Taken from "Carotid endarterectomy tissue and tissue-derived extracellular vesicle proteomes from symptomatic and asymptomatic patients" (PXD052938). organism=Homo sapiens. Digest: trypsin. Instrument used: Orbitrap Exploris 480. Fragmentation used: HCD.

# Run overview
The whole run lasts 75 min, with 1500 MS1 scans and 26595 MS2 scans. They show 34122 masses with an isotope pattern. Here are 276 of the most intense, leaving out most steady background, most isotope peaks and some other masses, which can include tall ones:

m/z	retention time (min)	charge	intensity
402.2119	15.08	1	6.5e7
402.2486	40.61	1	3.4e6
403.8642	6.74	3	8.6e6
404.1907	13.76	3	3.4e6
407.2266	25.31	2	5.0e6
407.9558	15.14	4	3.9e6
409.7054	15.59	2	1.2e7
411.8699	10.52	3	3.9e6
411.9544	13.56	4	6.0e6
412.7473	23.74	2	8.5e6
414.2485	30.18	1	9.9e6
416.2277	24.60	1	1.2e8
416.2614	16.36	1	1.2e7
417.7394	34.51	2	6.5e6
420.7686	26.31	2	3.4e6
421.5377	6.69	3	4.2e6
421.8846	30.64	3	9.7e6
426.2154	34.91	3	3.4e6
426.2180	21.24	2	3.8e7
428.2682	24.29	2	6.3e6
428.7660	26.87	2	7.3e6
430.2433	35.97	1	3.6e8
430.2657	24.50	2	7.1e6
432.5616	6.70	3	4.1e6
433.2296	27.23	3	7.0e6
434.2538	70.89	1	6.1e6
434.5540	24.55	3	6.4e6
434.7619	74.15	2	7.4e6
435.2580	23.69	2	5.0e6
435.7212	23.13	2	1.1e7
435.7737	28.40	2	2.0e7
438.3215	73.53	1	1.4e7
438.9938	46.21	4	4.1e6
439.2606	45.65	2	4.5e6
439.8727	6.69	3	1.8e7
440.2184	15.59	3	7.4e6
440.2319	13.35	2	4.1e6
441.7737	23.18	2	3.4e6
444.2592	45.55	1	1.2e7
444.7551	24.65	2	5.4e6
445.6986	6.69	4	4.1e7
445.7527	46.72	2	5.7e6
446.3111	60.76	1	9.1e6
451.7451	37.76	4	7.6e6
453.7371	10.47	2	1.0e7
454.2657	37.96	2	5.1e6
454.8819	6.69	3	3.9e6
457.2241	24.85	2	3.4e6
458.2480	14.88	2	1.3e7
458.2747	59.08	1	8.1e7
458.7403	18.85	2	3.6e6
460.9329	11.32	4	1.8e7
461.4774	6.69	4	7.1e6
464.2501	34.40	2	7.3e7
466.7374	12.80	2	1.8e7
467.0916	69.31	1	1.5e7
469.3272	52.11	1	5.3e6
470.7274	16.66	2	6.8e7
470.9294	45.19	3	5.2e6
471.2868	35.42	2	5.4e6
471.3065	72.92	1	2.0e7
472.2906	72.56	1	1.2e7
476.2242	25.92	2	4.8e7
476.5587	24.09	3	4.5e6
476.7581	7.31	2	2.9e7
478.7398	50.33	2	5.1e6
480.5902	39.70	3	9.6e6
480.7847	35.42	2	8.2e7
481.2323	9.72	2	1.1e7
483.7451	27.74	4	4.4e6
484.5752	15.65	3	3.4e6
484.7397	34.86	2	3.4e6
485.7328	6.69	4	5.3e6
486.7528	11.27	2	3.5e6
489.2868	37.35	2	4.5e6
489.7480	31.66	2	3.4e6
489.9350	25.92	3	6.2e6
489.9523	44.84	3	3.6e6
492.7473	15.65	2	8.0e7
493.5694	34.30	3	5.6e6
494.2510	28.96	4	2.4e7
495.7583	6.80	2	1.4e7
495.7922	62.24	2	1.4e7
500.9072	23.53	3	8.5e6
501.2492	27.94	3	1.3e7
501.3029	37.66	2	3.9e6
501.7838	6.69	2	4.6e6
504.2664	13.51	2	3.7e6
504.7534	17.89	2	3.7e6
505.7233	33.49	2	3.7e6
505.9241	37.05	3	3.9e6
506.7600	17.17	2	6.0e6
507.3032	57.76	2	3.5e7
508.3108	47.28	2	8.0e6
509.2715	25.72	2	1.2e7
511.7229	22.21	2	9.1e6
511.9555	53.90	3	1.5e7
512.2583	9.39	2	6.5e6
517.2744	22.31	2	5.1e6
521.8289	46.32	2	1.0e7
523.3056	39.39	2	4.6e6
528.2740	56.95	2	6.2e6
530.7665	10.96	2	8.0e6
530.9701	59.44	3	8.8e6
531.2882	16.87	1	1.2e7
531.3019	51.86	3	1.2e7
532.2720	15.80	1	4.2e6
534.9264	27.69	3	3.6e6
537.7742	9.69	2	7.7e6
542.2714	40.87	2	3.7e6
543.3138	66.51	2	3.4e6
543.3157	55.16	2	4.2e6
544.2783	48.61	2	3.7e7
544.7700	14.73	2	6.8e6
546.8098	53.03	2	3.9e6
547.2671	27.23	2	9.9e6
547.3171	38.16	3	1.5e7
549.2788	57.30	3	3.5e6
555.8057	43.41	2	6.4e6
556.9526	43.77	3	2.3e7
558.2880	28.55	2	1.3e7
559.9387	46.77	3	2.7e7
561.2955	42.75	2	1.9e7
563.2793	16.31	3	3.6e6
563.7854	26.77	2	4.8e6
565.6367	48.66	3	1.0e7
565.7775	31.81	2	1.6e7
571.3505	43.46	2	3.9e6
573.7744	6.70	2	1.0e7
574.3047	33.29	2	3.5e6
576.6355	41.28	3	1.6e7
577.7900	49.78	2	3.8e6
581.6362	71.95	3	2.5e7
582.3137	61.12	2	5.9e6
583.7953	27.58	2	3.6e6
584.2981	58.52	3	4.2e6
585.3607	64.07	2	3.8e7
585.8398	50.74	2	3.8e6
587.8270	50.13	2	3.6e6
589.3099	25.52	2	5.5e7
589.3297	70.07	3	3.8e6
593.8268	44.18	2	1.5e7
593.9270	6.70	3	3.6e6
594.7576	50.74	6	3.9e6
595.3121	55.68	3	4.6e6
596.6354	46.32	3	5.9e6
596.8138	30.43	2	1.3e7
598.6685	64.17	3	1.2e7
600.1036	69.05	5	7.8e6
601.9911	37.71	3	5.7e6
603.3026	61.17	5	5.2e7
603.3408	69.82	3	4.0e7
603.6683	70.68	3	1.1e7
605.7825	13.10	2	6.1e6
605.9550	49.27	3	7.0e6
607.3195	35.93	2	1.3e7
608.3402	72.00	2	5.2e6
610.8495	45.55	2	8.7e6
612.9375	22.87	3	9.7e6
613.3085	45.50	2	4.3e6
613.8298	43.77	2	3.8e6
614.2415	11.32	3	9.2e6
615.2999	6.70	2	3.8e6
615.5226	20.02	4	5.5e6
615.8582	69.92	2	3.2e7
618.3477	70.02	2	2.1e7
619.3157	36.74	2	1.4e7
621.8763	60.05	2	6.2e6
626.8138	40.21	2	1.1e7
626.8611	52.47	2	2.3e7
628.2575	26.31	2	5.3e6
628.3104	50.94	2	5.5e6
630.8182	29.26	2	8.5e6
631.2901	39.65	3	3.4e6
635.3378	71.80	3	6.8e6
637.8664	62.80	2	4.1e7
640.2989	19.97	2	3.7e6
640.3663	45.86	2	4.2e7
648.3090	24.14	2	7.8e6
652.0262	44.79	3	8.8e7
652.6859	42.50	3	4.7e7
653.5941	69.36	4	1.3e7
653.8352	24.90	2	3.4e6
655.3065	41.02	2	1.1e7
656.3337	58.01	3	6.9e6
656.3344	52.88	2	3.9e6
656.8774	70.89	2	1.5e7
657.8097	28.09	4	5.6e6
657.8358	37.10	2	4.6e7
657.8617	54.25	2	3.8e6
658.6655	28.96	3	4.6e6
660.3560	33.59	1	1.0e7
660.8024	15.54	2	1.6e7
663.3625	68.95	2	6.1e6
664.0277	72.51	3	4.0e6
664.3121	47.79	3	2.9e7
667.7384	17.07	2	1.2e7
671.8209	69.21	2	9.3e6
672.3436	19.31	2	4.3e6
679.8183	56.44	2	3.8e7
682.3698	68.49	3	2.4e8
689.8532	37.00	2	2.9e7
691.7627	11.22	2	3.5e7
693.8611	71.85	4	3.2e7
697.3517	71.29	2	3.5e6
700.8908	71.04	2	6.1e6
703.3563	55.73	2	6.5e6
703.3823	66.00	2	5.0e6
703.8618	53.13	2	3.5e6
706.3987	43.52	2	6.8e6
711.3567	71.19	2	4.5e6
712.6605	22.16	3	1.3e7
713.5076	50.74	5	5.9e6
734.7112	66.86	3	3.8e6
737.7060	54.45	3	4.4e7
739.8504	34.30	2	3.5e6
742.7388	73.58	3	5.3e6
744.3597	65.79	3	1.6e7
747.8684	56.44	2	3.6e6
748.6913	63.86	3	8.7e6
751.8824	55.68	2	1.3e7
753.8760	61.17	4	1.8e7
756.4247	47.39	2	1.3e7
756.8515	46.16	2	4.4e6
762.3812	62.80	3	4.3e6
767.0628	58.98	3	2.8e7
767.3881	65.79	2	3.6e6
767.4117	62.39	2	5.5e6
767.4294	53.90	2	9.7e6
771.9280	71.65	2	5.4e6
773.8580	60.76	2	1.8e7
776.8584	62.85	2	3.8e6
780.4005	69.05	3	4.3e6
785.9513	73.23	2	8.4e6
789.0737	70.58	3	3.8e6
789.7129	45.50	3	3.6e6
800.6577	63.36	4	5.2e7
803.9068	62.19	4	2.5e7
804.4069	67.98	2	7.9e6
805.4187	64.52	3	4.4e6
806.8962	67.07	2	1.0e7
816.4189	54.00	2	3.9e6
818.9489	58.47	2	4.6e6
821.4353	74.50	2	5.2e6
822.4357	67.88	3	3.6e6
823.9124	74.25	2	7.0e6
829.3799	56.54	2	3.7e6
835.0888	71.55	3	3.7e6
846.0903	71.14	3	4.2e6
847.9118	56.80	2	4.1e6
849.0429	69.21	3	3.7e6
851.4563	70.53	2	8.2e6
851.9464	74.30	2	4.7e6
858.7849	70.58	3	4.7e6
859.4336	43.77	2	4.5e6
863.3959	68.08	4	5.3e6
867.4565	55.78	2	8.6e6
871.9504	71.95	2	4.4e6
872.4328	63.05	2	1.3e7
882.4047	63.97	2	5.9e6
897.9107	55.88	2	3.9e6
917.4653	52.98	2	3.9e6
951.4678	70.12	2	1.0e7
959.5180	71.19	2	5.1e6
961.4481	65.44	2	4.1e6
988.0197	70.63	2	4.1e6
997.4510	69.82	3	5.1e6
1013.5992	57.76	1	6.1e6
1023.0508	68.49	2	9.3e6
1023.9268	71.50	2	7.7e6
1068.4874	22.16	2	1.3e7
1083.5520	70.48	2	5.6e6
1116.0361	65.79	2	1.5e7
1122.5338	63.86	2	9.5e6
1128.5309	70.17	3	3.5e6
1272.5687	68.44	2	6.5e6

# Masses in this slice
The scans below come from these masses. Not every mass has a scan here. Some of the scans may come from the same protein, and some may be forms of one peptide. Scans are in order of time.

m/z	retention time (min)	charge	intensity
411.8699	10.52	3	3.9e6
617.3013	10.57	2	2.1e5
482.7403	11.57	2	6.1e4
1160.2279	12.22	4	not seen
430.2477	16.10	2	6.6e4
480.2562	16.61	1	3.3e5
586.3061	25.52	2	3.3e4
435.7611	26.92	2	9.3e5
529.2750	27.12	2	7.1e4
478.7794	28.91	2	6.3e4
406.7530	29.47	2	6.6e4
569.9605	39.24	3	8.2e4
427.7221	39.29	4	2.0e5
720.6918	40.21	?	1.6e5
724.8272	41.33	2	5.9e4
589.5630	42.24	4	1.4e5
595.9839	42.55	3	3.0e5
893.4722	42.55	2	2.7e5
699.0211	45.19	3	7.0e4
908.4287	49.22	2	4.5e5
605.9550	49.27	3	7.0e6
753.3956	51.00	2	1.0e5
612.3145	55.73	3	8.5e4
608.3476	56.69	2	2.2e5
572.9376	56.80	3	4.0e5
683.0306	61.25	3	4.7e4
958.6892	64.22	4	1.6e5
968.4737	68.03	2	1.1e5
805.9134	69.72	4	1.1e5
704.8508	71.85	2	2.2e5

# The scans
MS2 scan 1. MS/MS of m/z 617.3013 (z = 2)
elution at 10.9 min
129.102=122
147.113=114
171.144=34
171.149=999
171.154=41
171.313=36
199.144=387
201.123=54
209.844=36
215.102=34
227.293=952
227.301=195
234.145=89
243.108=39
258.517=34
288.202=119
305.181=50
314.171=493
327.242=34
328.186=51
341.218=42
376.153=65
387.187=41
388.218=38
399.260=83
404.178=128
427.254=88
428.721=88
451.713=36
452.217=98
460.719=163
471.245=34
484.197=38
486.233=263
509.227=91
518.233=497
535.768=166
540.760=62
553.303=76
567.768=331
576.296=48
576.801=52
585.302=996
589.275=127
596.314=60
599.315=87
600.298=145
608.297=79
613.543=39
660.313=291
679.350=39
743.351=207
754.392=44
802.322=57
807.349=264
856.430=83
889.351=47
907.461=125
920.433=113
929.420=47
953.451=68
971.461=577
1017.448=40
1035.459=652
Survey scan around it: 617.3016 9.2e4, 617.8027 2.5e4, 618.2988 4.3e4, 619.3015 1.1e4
Explained peaks:
m/z 147.113: y1 +K
m/z 234.145: y2 +S
m/z 305.181: y3 +A
m/z 452.217: y4 +M[Oxidation]
m/z 589.275: y5 +H
m/z 660.313: y6 +A
m/z 807.349: y7 +M[Oxidation]
m/z 404.178: y7(2+)
m/z 920.433: y8 +L
m/z 460.719: y8(2+)
m/z 1035.459: y9 +D
m/z 518.233: y9(2+)
m/z 567.768: y10(2+) +V
m/z 199.144: b2 +VV
m/z 314.171: b3 +D
m/z 427.254: b4 +L
m/z 929.420: b8
m/z 129.102: y1-18
m/z 388.218: y4-64
m/z 596.314: y6-64
m/z 743.351: y7-64
m/z 856.430: y8-64
m/z 428.721: y8-64(2+)
m/z 451.713: y8-18(2+)
m/z 971.461: y9-64
m/z 1017.448: y9-18
m/z 486.233: y9-64(2+)
m/z 509.227: y9-18(2+)
m/z 535.768: y10-64(2+)
m/z 171.149: a2
m/z 399.260: a4
m/z 585.302: precursor-64(2+)
m/z 608.297: precursor-18(2+)
m/z 215.102: internal VD
m/z 328.186: internal VDL
m/z 376.153: internal DLM[Oxidation]
Matches:
1. VVDLM[Oxidation]AHM[Oxidation]ASK (very high)
Protein: Glyceraldehyde-3-phosphate dehydrogenase (GAPDH, P04406)

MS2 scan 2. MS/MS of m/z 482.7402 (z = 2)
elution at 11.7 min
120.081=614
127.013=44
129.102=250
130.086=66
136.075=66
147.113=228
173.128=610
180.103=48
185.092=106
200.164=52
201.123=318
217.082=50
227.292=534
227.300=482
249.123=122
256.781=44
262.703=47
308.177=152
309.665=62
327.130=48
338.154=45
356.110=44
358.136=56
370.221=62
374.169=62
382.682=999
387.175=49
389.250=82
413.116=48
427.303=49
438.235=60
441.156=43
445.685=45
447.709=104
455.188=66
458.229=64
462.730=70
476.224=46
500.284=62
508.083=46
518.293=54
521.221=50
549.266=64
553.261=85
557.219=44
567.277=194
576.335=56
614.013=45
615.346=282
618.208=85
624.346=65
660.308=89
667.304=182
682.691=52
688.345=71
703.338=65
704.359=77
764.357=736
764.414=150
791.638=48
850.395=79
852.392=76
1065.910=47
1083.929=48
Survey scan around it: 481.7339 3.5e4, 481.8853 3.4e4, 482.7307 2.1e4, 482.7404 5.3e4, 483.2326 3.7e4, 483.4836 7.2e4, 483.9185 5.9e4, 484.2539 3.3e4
Explained peaks:
m/z 147.113: y1 +K
m/z 438.235: y3 +QY
m/z 553.261: y4 +D
m/z 667.304: y5 +N
m/z 764.357: y6 +P
m/z 382.682: y6(2+)
m/z 201.123: b2 +LS
m/z 129.102: y1-18
m/z 130.086: y1-17
m/z 374.169: y6-17(2+)
m/z 173.128: a2
m/z 327.130: internal PND
m/z 358.136: internal NDQ
m/z 455.188: internal PNDQ
m/z 136.075: immonium Y
Matches:
1. LSPNDQYK (very high)
Protein: NADH dehydrogenase [ubiquinone] 1 alpha subcomplex subunit 4-like 2 (NDUFA4L2, Q9NRX3)

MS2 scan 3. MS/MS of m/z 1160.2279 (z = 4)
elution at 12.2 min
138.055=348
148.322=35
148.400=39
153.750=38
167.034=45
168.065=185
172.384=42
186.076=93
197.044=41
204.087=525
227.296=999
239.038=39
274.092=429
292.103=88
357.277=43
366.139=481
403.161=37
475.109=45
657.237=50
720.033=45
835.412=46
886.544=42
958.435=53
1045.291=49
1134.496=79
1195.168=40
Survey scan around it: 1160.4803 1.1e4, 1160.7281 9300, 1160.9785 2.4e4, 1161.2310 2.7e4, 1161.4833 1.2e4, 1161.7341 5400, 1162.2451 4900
Explained peaks: none
Matches: unassigned

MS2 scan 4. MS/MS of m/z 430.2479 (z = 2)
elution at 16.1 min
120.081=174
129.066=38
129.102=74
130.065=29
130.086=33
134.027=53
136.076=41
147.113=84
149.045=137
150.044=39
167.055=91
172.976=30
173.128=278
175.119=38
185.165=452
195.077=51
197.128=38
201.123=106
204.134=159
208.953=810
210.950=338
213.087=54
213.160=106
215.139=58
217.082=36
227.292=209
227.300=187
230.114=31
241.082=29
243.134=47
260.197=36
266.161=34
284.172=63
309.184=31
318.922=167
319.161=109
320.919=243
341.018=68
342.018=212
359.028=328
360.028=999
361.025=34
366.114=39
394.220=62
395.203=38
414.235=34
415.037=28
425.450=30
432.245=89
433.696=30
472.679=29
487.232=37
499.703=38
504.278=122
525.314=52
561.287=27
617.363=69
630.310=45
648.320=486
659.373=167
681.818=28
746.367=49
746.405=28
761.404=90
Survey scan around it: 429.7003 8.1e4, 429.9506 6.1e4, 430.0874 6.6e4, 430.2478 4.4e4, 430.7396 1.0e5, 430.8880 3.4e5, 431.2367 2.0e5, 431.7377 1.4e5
Explained peaks:
m/z 147.113: y1 +K
m/z 204.134: y2 +G
m/z 504.278: y6
m/z 617.363: y7 +I
m/z 309.184: y7(2+)
m/z 243.134: b2 +EL
m/z 129.102: y1-18
m/z 130.086: y1-17
m/z 215.139: a2
Matches:
1. ELIGATAGK (high)
Protein: Argininosuccinate lyase (ASL, P04424)

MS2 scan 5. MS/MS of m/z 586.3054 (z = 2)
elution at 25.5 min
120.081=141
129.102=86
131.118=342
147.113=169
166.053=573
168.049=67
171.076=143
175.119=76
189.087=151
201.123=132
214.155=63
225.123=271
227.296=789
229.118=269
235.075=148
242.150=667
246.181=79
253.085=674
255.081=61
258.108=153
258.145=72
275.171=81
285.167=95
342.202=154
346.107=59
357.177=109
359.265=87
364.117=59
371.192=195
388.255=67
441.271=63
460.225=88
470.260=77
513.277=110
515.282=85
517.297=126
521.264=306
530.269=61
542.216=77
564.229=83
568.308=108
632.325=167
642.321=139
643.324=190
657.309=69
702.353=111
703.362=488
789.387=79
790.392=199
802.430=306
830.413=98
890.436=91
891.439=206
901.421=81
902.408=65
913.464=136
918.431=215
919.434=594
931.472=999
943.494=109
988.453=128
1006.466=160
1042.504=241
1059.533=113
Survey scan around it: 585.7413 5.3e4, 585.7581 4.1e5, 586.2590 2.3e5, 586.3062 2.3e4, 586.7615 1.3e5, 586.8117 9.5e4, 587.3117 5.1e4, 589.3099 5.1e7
Explained peaks:
m/z 147.113: y1 +K
m/z 702.353: y6
m/z 830.413: y7 +Q
m/z 943.494: y8 +L
m/z 229.118: b2 +EV
m/z 342.202: b3 +L
m/z 470.260: b4 +Q
m/z 129.102: y1-18
m/z 201.123: a2
Matches:
1. EVLQDM[Oxidation]VPPK (moderate)
Protein: Transformation/transcription domain-associated protein (TRRAP, Q9Y4A5), if the peptide is right
Likely also present: QRIDEFESM[Oxidation]/2 at m/z 585.76, with y1 166.053, y2 253.085, b2 285.167, b4 513.277, b5 642.321, b6 789.387, b7 918.431

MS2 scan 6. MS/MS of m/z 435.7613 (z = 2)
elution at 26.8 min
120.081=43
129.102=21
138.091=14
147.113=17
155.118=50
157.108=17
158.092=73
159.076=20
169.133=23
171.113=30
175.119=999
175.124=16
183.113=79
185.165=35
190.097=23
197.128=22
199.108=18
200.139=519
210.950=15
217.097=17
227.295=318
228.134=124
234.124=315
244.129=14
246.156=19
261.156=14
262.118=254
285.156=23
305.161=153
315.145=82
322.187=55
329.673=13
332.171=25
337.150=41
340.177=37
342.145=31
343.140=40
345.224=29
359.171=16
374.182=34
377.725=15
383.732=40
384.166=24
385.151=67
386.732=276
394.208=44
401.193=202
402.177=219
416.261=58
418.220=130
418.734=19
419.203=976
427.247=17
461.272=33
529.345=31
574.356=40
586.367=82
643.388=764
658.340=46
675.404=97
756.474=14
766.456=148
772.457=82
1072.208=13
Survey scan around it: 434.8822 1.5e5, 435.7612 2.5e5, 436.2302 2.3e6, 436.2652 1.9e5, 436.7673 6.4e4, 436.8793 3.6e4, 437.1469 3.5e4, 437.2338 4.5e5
Explained peaks:
m/z 175.119: y1 +R
m/z 246.156: y2 +A
m/z 345.224: y3 +V
m/z 416.261: y4 +A
m/z 529.345: y5 +L
m/z 586.367: y6 +G
m/z 643.388: y7 +G
m/z 756.474: y8 +L
m/z 228.134: b2 +NL
m/z 285.156: b3 +G
m/z 157.108: y1-18
m/z 158.092: y1-17
m/z 200.139: a2
m/z 427.247: precursor-17(2+)
Matches:
1. NLGGLAVAR (very high)
Protein: Transgelin-2 (TAGLN2, P37802)

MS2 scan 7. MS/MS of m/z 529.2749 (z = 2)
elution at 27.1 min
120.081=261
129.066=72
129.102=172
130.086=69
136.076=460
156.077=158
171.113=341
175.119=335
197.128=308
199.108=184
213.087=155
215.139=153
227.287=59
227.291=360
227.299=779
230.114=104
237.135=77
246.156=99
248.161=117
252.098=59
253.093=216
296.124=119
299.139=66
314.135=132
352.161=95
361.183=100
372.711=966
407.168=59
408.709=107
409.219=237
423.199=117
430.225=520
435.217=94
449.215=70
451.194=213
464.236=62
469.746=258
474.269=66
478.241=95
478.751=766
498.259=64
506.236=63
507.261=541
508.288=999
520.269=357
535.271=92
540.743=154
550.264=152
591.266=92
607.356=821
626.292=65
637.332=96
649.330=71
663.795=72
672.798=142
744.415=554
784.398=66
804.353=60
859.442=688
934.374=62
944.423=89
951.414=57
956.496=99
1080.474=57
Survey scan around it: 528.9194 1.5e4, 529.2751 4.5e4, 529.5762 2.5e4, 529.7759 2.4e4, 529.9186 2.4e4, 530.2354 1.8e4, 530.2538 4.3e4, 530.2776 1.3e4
Explained peaks:
m/z 175.119: y1 +R
m/z 246.156: y2 +A
m/z 409.219: y3 +Y
m/z 508.288: y4 +V
m/z 607.356: y5 +V
m/z 744.415: y6 +H
m/z 372.711: y6(2+)
m/z 859.442: y7 +D
m/z 430.225: y7(2+)
m/z 956.496: y8 +P
m/z 478.751: y8(2+)
m/z 199.108: b2 +TP
m/z 314.135: b3 +D
m/z 451.194: b4 +H
m/z 550.264: b5 +V
m/z 649.330: b6 +V
m/z 469.746: y8-18(2+)
m/z 296.124: b3-18
m/z 171.113: a2
m/z 423.199: a4
m/z 520.269: precursor-18(2+)
m/z 213.087: internal PD
m/z 237.135: internal HV
m/z 253.093: internal DH
m/z 352.161: internal DHV
m/z 449.215: internal PDHV
m/z 136.076: immonium Y
Matches:
1. TPDHVVYAR (very high)
Protein: Caveolae-associated protein 1 (CAVIN1, Q6NZI2)

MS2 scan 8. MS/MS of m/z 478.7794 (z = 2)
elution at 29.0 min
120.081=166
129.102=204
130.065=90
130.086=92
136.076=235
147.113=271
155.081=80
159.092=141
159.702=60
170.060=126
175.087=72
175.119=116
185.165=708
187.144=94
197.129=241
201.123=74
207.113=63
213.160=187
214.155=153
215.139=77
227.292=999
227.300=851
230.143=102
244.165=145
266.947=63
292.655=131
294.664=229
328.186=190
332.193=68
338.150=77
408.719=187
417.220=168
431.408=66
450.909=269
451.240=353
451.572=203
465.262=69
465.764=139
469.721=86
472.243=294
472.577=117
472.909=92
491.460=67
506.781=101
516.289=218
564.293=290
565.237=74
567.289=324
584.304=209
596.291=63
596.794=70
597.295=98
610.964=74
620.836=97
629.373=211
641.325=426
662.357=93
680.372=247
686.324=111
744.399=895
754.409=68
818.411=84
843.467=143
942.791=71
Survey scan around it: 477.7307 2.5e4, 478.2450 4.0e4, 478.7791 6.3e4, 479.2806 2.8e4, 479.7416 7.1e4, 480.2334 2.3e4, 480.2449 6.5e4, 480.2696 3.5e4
Explained peaks:
m/z 175.119: y1 +R
m/z 417.220: y3 +NQ
m/z 516.289: y4 +V
m/z 629.373: y5 +L
m/z 744.399: y6 +D
m/z 843.467: y7 +V
m/z 213.160: b2 +LV
m/z 328.186: b3 +D
m/z 185.165: a2
Matches:
1. LVDLVNQR (very high)
Protein: [F-actin]-monooxygenase MICAL1 (MICAL1, Q8TDZ2)
Likely also present: STHGLAILGPENPK/3 at m/z 478.60, with y1 147.113, y2 244.165, b6 567.289, y5 584.304, y6 641.325, b7 680.372, y7 754.409

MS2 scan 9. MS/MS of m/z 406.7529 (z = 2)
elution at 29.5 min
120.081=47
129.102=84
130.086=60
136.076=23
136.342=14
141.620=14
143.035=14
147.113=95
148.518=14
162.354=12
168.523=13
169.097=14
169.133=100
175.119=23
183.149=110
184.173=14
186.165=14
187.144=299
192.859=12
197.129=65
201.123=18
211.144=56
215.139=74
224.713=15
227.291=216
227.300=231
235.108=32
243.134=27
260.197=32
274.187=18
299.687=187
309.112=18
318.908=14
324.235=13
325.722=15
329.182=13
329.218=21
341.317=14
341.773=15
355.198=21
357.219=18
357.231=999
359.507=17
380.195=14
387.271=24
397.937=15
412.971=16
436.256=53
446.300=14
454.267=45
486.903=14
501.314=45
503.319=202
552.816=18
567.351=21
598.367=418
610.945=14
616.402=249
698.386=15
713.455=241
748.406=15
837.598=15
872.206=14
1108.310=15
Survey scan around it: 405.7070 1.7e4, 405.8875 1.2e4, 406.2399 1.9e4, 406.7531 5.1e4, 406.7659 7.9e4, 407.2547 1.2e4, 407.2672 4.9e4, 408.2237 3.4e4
Explained peaks:
m/z 175.119: y1 +R
m/z 274.187: y2 +V
m/z 387.271: y3 +L
m/z 501.314: y4 +N
m/z 598.367: y5 +P
m/z 299.687: y5(2+)
m/z 215.139: b2 +TL
m/z 197.129: b2-18
m/z 187.144: a2
Matches:
1. TLPNLVR (very high)
Protein: Stabilin-1 (STAB1, Q9NY15)
Likely also present: VPLGSVIK/2 at m/z 406.77, with y1 147.113, y2 260.197, y4 446.300, b5 454.267, y5 503.319, y6 616.402, y7 713.455

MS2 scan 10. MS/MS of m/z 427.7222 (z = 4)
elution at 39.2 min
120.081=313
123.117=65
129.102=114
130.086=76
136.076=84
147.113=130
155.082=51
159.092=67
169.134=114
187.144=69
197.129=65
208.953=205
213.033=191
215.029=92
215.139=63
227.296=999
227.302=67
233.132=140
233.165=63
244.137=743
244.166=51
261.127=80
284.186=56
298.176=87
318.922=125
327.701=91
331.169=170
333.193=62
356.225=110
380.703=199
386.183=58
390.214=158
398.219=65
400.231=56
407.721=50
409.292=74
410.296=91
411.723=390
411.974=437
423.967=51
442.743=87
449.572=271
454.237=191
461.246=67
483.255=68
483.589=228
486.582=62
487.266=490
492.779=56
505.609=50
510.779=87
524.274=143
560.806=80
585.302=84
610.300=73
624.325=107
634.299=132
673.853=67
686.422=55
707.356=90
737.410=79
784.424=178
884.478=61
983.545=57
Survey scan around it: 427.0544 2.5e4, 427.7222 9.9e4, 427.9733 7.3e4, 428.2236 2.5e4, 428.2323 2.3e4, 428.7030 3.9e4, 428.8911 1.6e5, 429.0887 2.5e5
Explained peaks:
m/z 147.113: y1 +K
m/z 333.193: y2 +W
m/z 390.214: y3 +G
m/z 487.266: y4 +P
m/z 244.137: y4(2+)
m/z 624.325: y5 +H
m/z 737.410: y6 +I
m/z 884.478: y7 +F
m/z 442.743: y7(2+)
m/z 983.545: y8 +V
m/z 560.806: y9(2+) +H
m/z 673.853: y11(2+) +PE
m/z 449.572: y11(3+)
m/z 483.255: y12(3+) +T
m/z 261.127: b2 +M[Oxidation]L
m/z 129.102: y1-18
m/z 130.086: y1-17
m/z 197.129: b2-64
m/z 298.176: b3-64
m/z 524.274: b5-64
m/z 233.132: a2
m/z 411.723: precursor-64(4+)
m/z 398.219: internal FIH
m/z 610.300: internal PEHVF
m/z 120.081: immonium F
m/z 159.092: immonium W
m/z 411.974: precursor-64(4+) isotope
Matches:
1. M[Oxidation]LTPEHVFIHPGWK (very high)
Protein: Complement C1s subcomponent (C1S, P09871)

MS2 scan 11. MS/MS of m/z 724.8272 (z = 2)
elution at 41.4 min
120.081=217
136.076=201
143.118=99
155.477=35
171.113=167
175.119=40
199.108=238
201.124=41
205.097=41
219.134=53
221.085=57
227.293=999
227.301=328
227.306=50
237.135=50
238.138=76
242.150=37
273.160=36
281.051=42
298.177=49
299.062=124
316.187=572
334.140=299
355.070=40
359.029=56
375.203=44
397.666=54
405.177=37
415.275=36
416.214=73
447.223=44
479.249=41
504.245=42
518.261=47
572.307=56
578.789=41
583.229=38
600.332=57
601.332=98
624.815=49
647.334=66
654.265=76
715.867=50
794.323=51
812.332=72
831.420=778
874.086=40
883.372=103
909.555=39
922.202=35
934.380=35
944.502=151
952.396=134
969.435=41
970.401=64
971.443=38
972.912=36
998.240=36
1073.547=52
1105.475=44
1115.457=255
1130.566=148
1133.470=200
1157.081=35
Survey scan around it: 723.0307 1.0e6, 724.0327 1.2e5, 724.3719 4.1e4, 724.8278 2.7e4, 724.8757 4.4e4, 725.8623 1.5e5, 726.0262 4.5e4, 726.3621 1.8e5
Explained peaks:
m/z 219.134: y2 +TV
m/z 316.187: y3 +P
m/z 479.249: y4 +Y
m/z 583.229: b5
m/z 654.265: b6 +A
m/z 812.332: b8 +SA
m/z 883.372: b9 +A
m/z 970.401: b10 +S
m/z 1133.470: b11 +Y
m/z 201.124: y2-18
m/z 298.177: y3-18
m/z 794.323: b8-18
m/z 397.666: b8-18(2+)
m/z 952.396: b10-18
m/z 1115.457: b11-18
m/z 1105.475: a11
m/z 242.150: internal GIA
m/z 136.076: immonium Y
Matches:
1. N[Deamidated]HC[Carbamidomethyl]GIASAASYPTV (very high)
Protein: Procathepsin L (CTSL, P07711)

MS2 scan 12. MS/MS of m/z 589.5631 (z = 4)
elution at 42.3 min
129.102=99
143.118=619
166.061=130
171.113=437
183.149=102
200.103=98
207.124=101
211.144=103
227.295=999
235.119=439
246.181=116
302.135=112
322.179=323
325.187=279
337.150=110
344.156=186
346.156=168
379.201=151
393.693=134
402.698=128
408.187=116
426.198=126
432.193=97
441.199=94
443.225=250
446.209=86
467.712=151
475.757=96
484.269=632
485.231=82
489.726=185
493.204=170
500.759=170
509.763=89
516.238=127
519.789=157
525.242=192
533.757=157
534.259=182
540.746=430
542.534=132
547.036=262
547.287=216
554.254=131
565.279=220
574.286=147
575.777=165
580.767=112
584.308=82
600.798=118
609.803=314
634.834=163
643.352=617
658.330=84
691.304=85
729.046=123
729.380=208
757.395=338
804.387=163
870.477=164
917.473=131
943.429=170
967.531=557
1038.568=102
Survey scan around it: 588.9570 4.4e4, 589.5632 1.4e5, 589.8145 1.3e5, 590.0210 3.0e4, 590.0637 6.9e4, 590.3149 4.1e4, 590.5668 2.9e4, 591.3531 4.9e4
Explained peaks:
m/z 643.352: y5
m/z 322.179: y5(2+)
m/z 757.395: y6 +N
m/z 379.201: y6(2+)
m/z 870.477: y7 +L
m/z 967.531: y8 +P
m/z 484.269: y8(2+)
m/z 1038.568: y9 +A
m/z 519.789: y9(2+)
m/z 584.308: y10(2+) +E
m/z 634.834: y11(2+) +T
m/z 729.046: y19(3+)
m/z 547.036: y19(4+)
m/z 171.113: b2 +VA
m/z 475.757: y8-17(2+)
m/z 143.118: a2
m/z 302.135: internal TEA
m/z 325.187: internal PLN
m/z 493.204: internal PEEH
m/z 691.304: internal PEEHPT
m/z 547.287: y19(4+) isotope
m/z 729.380: y19(3+) isotope
Matches:
1. VAPEEHPTLLTEAPLNPK[Carboxymethyl]ANR (very low)
Protein: Actin, aortic smooth muscle (ACTA2, P62736) (or a close relative), if the peptide is right

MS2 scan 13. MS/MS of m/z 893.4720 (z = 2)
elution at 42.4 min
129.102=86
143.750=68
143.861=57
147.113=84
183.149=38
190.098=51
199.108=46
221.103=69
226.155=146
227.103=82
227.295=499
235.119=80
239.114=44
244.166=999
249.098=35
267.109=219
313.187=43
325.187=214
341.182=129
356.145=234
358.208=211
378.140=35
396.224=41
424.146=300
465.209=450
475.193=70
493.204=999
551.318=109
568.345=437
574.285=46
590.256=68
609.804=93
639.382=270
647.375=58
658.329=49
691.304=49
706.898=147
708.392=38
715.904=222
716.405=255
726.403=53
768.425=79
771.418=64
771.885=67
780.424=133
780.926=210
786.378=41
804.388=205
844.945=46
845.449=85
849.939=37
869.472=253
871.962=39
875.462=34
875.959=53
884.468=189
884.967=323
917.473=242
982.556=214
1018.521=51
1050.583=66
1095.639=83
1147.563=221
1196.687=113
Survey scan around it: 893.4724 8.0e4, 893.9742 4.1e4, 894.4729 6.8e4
Explained peaks:
m/z 147.113: y1 +K
m/z 244.166: y2 +P
m/z 358.208: y3 +N
m/z 568.345: y5 +PL
m/z 639.382: y6 +A
m/z 768.425: y7 +E
m/z 869.472: y8 +T
m/z 982.556: y9 +L
m/z 1095.639: y10 +L
m/z 1196.687: y11 +T
m/z 647.375: y12(2+) +P
m/z 715.904: y13(2+) +H
m/z 780.424: y14(2+) +E
m/z 844.945: y15(2+) +E
m/z 227.103: b2 +PE
m/z 356.145: b3 +E
m/z 493.204: b4 +H
m/z 590.256: b5 +P
m/z 691.304: b6 +T
m/z 804.388: b7 +L
m/z 917.473: b8 +L
m/z 1018.521: b9 +T
m/z 1147.563: b10 +E
m/z 574.285: b10(2+)
m/z 609.804: b11(2+) +A
m/z 658.329: b12(2+) +P
m/z 129.102: y1-18
m/z 226.155: y2-18
m/z 341.182: y3-17
m/z 551.318: y5-17
m/z 706.898: y13-18(2+)
m/z 771.418: y14-18(2+)
m/z 475.193: b4-18
m/z 786.378: b7-18
m/z 199.108: a2
m/z 465.209: a4
m/z 884.468: precursor-18(2+)
m/z 884.967: precursor-17(2+)
m/z 235.119: internal HP
m/z 239.114: internal EH-28
m/z 249.098: internal EH-18
m/z 267.109: internal EH
m/z 325.187: internal PLN
m/z 396.224: internal APLN
m/z 716.405: y13(2+) isotope
m/z 780.926: y14(2+) isotope
m/z 845.449: y15(2+) isotope
Matches:
1. PEEHPTLLTEAPLNPK (very high)
Protein: Actin, aortic smooth muscle (ACTA2, P62736) (or a close relative)

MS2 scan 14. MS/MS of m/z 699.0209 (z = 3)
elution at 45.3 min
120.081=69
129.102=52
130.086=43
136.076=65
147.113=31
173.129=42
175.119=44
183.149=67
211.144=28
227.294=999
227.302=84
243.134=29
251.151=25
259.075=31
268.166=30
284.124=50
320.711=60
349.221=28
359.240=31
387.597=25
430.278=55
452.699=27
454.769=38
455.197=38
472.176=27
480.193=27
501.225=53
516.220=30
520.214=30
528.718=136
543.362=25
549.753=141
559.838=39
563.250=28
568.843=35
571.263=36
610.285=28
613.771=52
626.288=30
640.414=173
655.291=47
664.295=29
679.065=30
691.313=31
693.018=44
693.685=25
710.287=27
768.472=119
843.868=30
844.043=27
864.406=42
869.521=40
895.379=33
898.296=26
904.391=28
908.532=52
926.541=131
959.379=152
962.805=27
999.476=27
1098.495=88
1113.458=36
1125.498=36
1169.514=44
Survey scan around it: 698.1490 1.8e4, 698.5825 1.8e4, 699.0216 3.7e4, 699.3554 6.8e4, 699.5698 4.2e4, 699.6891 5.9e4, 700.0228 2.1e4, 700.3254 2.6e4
Explained peaks:
m/z 175.119: y1 +R
m/z 359.240: y3 +LA
m/z 430.278: y4 +A
m/z 543.362: y5 +L
m/z 640.414: y6 +P
m/z 320.711: y6(2+)
m/z 349.221: y7(2+) +G
m/z 768.472: y8 +A
m/z 869.521: y9 +T
m/z 926.541: y10 +G
m/z 568.843: y12(2+) +PL
m/z 959.379: b8
m/z 480.193: b8(2+)
m/z 528.718: b9(2+) +P
m/z 1169.514: b10 +L
m/z 613.771: b11(2+) +G
m/z 664.295: b12(2+) +T
m/z 908.532: y10-18
m/z 454.769: y10-18(2+)
m/z 559.838: y12-18(2+)
m/z 895.379: b8-64
m/z 655.291: b12-18(2+)
m/z 173.129: a2
m/z 693.018: precursor-18(3+)
m/z 268.166: internal PLG
Matches:
1. ISM[Oxidation]SHEEEPLGTAGPLALAR (very high)
Protein: Mannose-1-phosphate guanylyltransferase catalytic subunit beta (GMPPB, Q9Y5P6)

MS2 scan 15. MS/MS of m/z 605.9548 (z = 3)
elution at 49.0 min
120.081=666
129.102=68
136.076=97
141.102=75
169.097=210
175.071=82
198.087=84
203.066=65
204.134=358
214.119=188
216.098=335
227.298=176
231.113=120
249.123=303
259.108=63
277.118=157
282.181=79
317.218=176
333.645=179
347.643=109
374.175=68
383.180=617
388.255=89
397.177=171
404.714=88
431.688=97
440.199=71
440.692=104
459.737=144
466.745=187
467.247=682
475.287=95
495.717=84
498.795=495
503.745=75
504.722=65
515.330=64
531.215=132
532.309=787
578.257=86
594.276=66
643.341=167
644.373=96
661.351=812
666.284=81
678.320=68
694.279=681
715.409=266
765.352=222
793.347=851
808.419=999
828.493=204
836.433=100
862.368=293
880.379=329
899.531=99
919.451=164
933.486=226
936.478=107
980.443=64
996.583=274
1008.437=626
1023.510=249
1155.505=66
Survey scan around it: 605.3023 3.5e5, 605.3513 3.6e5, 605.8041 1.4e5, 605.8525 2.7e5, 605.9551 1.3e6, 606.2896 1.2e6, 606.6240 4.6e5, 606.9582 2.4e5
Explained peaks:
m/z 204.134: y2 +GK
m/z 317.218: y3 +L
m/z 388.255: y4 +A
m/z 475.287: y5 +S
m/z 532.309: y6 +G
m/z 661.351: y7 +E
m/z 808.419: y8 +F
m/z 404.714: y8(2+)
m/z 936.478: y9 +Q
m/z 1023.510: y10 +S
m/z 203.066: b2 +DS
m/z 531.215: b5 +GRD
m/z 694.279: b6 +Y
m/z 347.643: b6(2+)
m/z 793.347: b7 +V
m/z 397.177: b7(2+)
m/z 880.379: b8 +S
m/z 440.692: b8(2+)
m/z 1008.437: b9 +Q
m/z 504.722: b9(2+)
m/z 1155.505: b10 +F
m/z 578.257: b10(2+)
m/z 129.102: y1-18
m/z 643.341: y7-18
m/z 919.451: y9-17
m/z 459.737: y9-18(2+)
m/z 503.745: y10-17(2+)
m/z 862.368: b8-18
m/z 431.688: b8-18(2+)
m/z 495.717: b9-18(2+)
m/z 175.071: a2
m/z 666.284: a6
m/z 765.352: a7
m/z 980.443: a9
m/z 198.087: internal SQ-18
m/z 216.098: internal SQ
m/z 249.123: internal FE-28
m/z 259.108: internal FE-18
m/z 277.118: internal FE
m/z 120.081: immonium F
m/z 136.076: immonium Y
Matches:
1. DSGRDYVSQFEGSALGK (very high)
Protein: Apolipoprotein A-I (APOA1, P02647)
Likely also present: VNPALAELNLR/2 at m/z 605.35, with b2 214.119, y4 515.330, y5 644.373, y6 715.409, y7 828.493, y8 899.531, y9 996.583

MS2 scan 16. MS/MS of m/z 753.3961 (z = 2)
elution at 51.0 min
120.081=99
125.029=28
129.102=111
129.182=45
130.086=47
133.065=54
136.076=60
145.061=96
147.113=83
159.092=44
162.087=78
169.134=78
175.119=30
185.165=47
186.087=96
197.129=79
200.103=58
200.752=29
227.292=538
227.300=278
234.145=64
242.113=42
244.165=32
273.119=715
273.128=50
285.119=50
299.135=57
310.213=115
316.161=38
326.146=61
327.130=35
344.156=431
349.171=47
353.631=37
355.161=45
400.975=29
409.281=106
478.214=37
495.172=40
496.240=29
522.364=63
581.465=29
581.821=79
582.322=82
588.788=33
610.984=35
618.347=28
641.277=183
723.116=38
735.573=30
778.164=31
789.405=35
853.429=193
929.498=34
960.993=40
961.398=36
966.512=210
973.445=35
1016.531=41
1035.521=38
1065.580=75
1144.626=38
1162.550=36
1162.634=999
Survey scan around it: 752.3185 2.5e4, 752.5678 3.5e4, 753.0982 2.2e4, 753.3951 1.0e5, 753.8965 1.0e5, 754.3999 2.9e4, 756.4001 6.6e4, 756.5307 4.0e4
Explained peaks:
m/z 147.113: y1 +K
m/z 234.145: y2 +S
m/z 349.171: y3 +D
m/z 478.214: y4 +E
m/z 641.277: y5 +Y
m/z 853.429: y7 +VI
m/z 966.512: y8 +L
m/z 1065.580: y9 +V
m/z 1162.634: y10 +P
m/z 581.821: y10(2+)
m/z 145.061: b2 +SG
m/z 273.119: b3 +Q
m/z 344.156: b4 +A
m/z 129.102: y1-18
m/z 130.086: y1-17
m/z 1144.626: y10-18
m/z 326.146: b4-18
m/z 327.130: b4-17
m/z 316.161: a4
m/z 169.134: internal PV-28
m/z 186.087: internal GQ
m/z 197.129: internal PV
m/z 200.103: internal QA
m/z 310.213: internal PVL
m/z 409.281: internal PVLV
m/z 495.172: internal YEDS
m/z 522.364: internal PVLVI
m/z 136.076: immonium Y
m/z 582.322: y10(2+) isotope
Matches:
1. SGQAPVLVIYEDSK (very high)
Protein: Immunoglobulin lambda variable 3-10 (IGLV3-10, A0A075B6K4)

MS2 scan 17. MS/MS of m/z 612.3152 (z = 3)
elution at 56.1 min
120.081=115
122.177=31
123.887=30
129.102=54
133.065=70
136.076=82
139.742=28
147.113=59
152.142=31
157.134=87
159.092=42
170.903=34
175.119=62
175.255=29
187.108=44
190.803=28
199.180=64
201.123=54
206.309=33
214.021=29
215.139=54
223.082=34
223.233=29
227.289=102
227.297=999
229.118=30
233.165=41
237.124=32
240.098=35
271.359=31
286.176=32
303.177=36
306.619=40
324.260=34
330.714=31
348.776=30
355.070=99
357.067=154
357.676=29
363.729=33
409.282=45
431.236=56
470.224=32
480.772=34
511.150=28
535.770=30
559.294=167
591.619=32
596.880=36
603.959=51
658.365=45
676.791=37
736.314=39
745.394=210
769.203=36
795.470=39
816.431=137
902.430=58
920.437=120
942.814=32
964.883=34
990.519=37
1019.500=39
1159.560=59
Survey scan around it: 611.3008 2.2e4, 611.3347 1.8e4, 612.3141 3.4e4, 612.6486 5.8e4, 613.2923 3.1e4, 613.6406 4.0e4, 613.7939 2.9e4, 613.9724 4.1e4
Explained peaks:
m/z 175.119: y1 +R
m/z 303.177: y2 +Q
m/z 431.236: y3 +Q
m/z 559.294: y4 +Q
m/z 658.365: y5 +V
m/z 745.394: y6 +S
m/z 816.431: y7 +A
m/z 286.176: b3 +IAT
m/z 920.437: b9
m/z 1019.500: b10 +V
m/z 902.430: b9-18
m/z 1159.560: b12-18
m/z 157.134: a2
m/z 120.081: immonium F
Matches:
1. IATSLDGFDVASVQQQR (very high)
Protein: Perilipin-3 (PLIN3, O60664)

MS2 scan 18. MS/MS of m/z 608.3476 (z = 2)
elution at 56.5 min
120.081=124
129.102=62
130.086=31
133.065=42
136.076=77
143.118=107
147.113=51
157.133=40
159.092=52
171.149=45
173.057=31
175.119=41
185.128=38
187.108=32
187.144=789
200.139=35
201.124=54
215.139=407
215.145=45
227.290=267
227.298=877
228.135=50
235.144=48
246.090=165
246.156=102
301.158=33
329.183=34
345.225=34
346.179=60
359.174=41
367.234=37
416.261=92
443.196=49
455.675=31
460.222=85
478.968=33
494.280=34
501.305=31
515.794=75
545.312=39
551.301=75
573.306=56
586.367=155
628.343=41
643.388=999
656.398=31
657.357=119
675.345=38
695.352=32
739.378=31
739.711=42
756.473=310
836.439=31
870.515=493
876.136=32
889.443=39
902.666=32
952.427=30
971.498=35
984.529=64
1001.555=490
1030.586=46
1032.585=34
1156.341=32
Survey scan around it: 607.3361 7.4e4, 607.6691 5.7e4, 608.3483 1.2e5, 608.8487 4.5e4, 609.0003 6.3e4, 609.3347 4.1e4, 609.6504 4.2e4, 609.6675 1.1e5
Against scan 6, this peptide measures about 345.17 Da heavier. Recurring here: scan 6's y1, y2, y3, y4, y6, y7 and y8. Shifted by that mass: scan 6's b2 to 573.306 (b5 here).
Explained peaks:
m/z 175.119: y1 +R
m/z 246.156: y2 +A
m/z 345.225: y3 +V
m/z 416.261: y4 +A
m/z 586.367: y6 +GL
m/z 643.388: y7 +G
m/z 756.473: y8 +L
m/z 870.515: y9 +N
m/z 1001.555: y10 +M
m/z 215.139: b2 +TL
m/z 346.179: b3 +M
m/z 460.222: b4 +N
m/z 573.306: b5 +L
m/z 984.529: y10-17
m/z 443.196: b4-17
m/z 187.144: a2
m/z 545.312: a5
m/z 157.133: internal LA-28
m/z 185.128: internal LA
m/z 200.139: internal NL-28
m/z 228.135: internal NL
m/z 246.090: internal MN
m/z 359.174: internal LMN
Matches:
1. TLMNLGGLAVAR (very high)
Protein: Transgelin-2 (TAGLN2, P37802)

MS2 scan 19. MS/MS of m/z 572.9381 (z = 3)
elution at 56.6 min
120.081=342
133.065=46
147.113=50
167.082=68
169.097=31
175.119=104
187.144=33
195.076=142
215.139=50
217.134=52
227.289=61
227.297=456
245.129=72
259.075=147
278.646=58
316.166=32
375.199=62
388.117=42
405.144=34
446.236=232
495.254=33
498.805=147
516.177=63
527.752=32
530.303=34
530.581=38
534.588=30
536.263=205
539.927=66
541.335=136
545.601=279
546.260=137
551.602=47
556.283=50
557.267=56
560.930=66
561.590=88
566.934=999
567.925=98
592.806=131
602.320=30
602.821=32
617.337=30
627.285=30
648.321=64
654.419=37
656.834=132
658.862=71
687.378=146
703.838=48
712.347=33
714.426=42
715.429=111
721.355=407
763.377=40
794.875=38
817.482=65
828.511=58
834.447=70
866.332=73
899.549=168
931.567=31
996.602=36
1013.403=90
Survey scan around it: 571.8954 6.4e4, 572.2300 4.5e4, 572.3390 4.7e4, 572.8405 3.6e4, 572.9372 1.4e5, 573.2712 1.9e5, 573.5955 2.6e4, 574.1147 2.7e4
Explained peaks: none
Matches: no peptide assigned

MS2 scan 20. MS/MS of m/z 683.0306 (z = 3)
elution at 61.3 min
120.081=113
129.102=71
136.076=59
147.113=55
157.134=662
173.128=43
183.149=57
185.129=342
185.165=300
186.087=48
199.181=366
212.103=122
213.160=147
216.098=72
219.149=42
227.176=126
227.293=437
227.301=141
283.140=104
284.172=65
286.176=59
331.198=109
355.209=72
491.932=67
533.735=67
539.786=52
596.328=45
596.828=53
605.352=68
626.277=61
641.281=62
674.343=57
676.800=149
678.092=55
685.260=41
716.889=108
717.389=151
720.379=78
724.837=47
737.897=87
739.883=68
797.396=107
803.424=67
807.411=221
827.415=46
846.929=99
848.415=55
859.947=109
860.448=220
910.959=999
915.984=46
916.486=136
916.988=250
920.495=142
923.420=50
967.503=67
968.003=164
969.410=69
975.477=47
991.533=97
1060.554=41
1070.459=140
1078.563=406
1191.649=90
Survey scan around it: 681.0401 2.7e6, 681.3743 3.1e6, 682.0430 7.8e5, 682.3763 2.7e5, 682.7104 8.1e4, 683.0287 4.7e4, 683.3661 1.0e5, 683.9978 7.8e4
Explained peaks: none
Matches: no peptide assigned

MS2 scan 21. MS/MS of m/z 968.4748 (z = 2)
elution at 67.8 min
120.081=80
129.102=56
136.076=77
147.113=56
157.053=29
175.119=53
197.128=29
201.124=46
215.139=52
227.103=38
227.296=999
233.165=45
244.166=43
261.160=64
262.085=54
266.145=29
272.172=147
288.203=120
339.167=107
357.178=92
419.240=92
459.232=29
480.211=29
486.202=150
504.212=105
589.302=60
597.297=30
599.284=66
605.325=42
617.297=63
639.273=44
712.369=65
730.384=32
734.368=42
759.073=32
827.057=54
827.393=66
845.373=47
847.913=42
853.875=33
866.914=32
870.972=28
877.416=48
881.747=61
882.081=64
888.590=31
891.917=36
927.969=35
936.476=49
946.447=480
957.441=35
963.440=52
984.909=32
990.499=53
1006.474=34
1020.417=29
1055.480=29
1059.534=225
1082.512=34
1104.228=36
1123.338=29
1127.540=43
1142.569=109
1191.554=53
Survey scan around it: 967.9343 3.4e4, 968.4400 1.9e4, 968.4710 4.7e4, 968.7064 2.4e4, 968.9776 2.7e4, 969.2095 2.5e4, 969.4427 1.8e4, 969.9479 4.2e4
Explained peaks:
m/z 175.119: y1 +R
m/z 288.203: y2 +L
m/z 605.325: y5 +TTD
m/z 734.368: y6 +E
m/z 946.447: y8 +PD
m/z 1059.534: y9 +L
m/z 357.178: b3 +ELN
m/z 504.212: b4 +M[Oxidation]
m/z 617.297: b5 +I
m/z 730.384: b6 +I
m/z 877.416: b7 +M[Oxidation]
m/z 990.499: b8 +L
m/z 1142.569: y10-64
m/z 339.167: b3-18
m/z 486.202: b4-18
m/z 599.284: b5-18
m/z 712.369: b6-18
m/z 215.139: a2
m/z 589.302: a5
m/z 936.476: precursor-64(2+)
Matches:
1. ELNM[Oxidation]IIM[Oxidation]LPDETTDLR (very high)
Protein: Serpin B6 (SERPINB6, P35237)

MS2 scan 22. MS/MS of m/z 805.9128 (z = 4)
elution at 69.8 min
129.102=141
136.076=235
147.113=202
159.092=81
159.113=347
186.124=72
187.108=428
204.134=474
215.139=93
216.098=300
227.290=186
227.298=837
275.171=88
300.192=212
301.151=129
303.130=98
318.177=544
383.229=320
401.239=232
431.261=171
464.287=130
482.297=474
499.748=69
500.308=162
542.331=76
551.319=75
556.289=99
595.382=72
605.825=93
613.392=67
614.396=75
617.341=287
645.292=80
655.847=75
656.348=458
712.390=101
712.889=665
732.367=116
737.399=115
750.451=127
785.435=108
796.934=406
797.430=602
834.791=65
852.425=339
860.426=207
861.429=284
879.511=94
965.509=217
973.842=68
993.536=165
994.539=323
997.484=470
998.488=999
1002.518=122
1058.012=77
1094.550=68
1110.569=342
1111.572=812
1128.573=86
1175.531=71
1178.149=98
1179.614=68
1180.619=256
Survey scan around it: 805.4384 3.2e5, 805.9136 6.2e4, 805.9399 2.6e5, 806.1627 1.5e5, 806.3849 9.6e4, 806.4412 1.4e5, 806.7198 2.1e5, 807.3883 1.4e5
Explained peaks:
m/z 147.113: y1 +K
m/z 275.171: y2 +Q
m/z 542.331: y5 +PGL
m/z 785.435: y22(3+)
m/z 1002.518: y28(3+)
m/z 216.098: b2 +SQ
m/z 303.130: b3 +S
m/z 129.102: y1-18
Matches:
1. SQSSNDTFPTAM[Oxidation]HIAAAIEVHEVLLPGLQK (low)
Protein: Fumarate hydratase, mitochondrial (FH, P07954), if the peptide is right

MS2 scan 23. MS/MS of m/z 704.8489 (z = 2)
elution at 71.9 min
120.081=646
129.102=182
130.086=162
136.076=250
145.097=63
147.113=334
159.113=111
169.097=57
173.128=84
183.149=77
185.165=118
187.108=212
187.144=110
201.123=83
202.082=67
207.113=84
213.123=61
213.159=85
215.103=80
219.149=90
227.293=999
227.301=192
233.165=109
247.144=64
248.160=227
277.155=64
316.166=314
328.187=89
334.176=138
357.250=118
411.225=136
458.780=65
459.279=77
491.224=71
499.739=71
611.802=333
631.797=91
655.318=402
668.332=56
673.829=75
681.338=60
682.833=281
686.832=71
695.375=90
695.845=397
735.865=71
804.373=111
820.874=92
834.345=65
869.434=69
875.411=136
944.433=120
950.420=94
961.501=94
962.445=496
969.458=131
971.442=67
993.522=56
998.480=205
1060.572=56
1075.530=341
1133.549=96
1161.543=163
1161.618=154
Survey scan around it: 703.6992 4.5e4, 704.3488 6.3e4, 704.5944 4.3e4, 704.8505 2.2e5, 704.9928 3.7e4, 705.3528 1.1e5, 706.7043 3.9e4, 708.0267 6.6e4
Explained peaks:
m/z 147.113: y1 +K
m/z 248.160: y2 +T
m/z 411.225: y3 +Y
m/z 804.373: y6 +LEE[Cation:Na]
m/z 875.411: y7 +A
m/z 962.445: y8 +S
m/z 1075.530: y9 +L
m/z 611.802: y10(2+) +F
m/z 655.318: y11(2+) +S
m/z 187.108: b2 +VS
m/z 334.176: b3 +F
m/z 998.480: b9
m/z 1161.543: b10 +Y
m/z 129.102: y1-18
m/z 130.086: y1-17
m/z 944.433: y8-18
m/z 169.097: b2-18
m/z 316.166: b3-18
m/z 159.113: a2
m/z 1133.549: a10
m/z 695.845: precursor-18(2+)
m/z 173.128: internal LS-28
m/z 201.123: internal LS
m/z 120.081: immonium F
m/z 136.076: immonium Y
Matches:
1. VSFLSALEEYTK + a sodium ion in place of a proton (+21.982 Da) (site open) (high)
Protein: Apolipoprotein A-I (APOA1, P02647)

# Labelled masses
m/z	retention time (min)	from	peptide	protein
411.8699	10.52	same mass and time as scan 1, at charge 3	VVDLM[Oxidation]AHM[Oxidation]ASK	GAPDH
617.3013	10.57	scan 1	VVDLM[Oxidation]AHM[Oxidation]ASK	GAPDH
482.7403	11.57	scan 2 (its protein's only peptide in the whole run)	LSPNDQYK	NDUFA4L2 (rests on one peptide)
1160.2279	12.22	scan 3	unknown	-
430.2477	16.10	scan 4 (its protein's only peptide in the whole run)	ELIGATAGK	ASL (rests on one peptide)
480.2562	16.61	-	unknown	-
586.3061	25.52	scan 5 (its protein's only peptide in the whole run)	EVLQDM[Oxidation]VPPK (uncertain)	TRRAP, if the peptide is right (rests on one peptide)
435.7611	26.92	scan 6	NLGGLAVAR	TAGLN2
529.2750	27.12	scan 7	TPDHVVYAR	CAVIN1
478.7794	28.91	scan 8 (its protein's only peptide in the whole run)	LVDLVNQR	MICAL1 (rests on one peptide)
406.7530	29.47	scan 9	TLPNLVR	STAB1
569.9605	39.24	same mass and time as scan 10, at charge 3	M[Oxidation]LTPEHVFIHPGWK	C1S
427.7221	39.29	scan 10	M[Oxidation]LTPEHVFIHPGWK	C1S
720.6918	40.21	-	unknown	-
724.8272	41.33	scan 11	N[Deamidated]HC[Carbamidomethyl]GIASAASYPTV	CTSL
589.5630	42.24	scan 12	VAPEEHPTLLTEAPLNPK[Carboxymethyl]ANR (only a guess)	ACTA2 (or a close relative), if the peptide is right
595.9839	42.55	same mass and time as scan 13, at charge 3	PEEHPTLLTEAPLNPK	ACTA2 (or a close relative)
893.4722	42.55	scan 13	PEEHPTLLTEAPLNPK	ACTA2 (or a close relative)
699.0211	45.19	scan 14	ISM[Oxidation]SHEEEPLGTAGPLALAR	GMPPB
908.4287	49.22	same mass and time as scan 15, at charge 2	DSGRDYVSQFEGSALGK	APOA1
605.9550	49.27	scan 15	DSGRDYVSQFEGSALGK	APOA1
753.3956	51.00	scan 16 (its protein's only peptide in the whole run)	SGQAPVLVIYEDSK	IGLV3-10 (rests on one peptide)
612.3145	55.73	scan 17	IATSLDGFDVASVQQQR	PLIN3
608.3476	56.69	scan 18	TLMNLGGLAVAR	TAGLN2
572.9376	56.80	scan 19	unknown	-
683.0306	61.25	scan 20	unknown	-
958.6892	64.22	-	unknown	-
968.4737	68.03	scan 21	ELNM[Oxidation]IIM[Oxidation]LPDETTDLR	SERPINB6
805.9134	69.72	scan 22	SQSSNDTFPTAM[Oxidation]HIAAAIEVHEVLLPGLQK (uncertain)	FH, if the peptide is right
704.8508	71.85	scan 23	VSFLSALEEYTK and a sodium ion in place of a proton (+21.982 Da), position not fixed by the fragments	APOA1

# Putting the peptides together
- Scans 6 and 18: 2 peptides of Transgelin-2 (TAGLN2, P37802). These scans cover residues 128-139 of its 199 residues.
- Scans 15 and 23: 2 peptides of Apolipoprotein A-I (APOA1, P02647). These scans cover residues 48-64 and 251-262 of its 267 residues.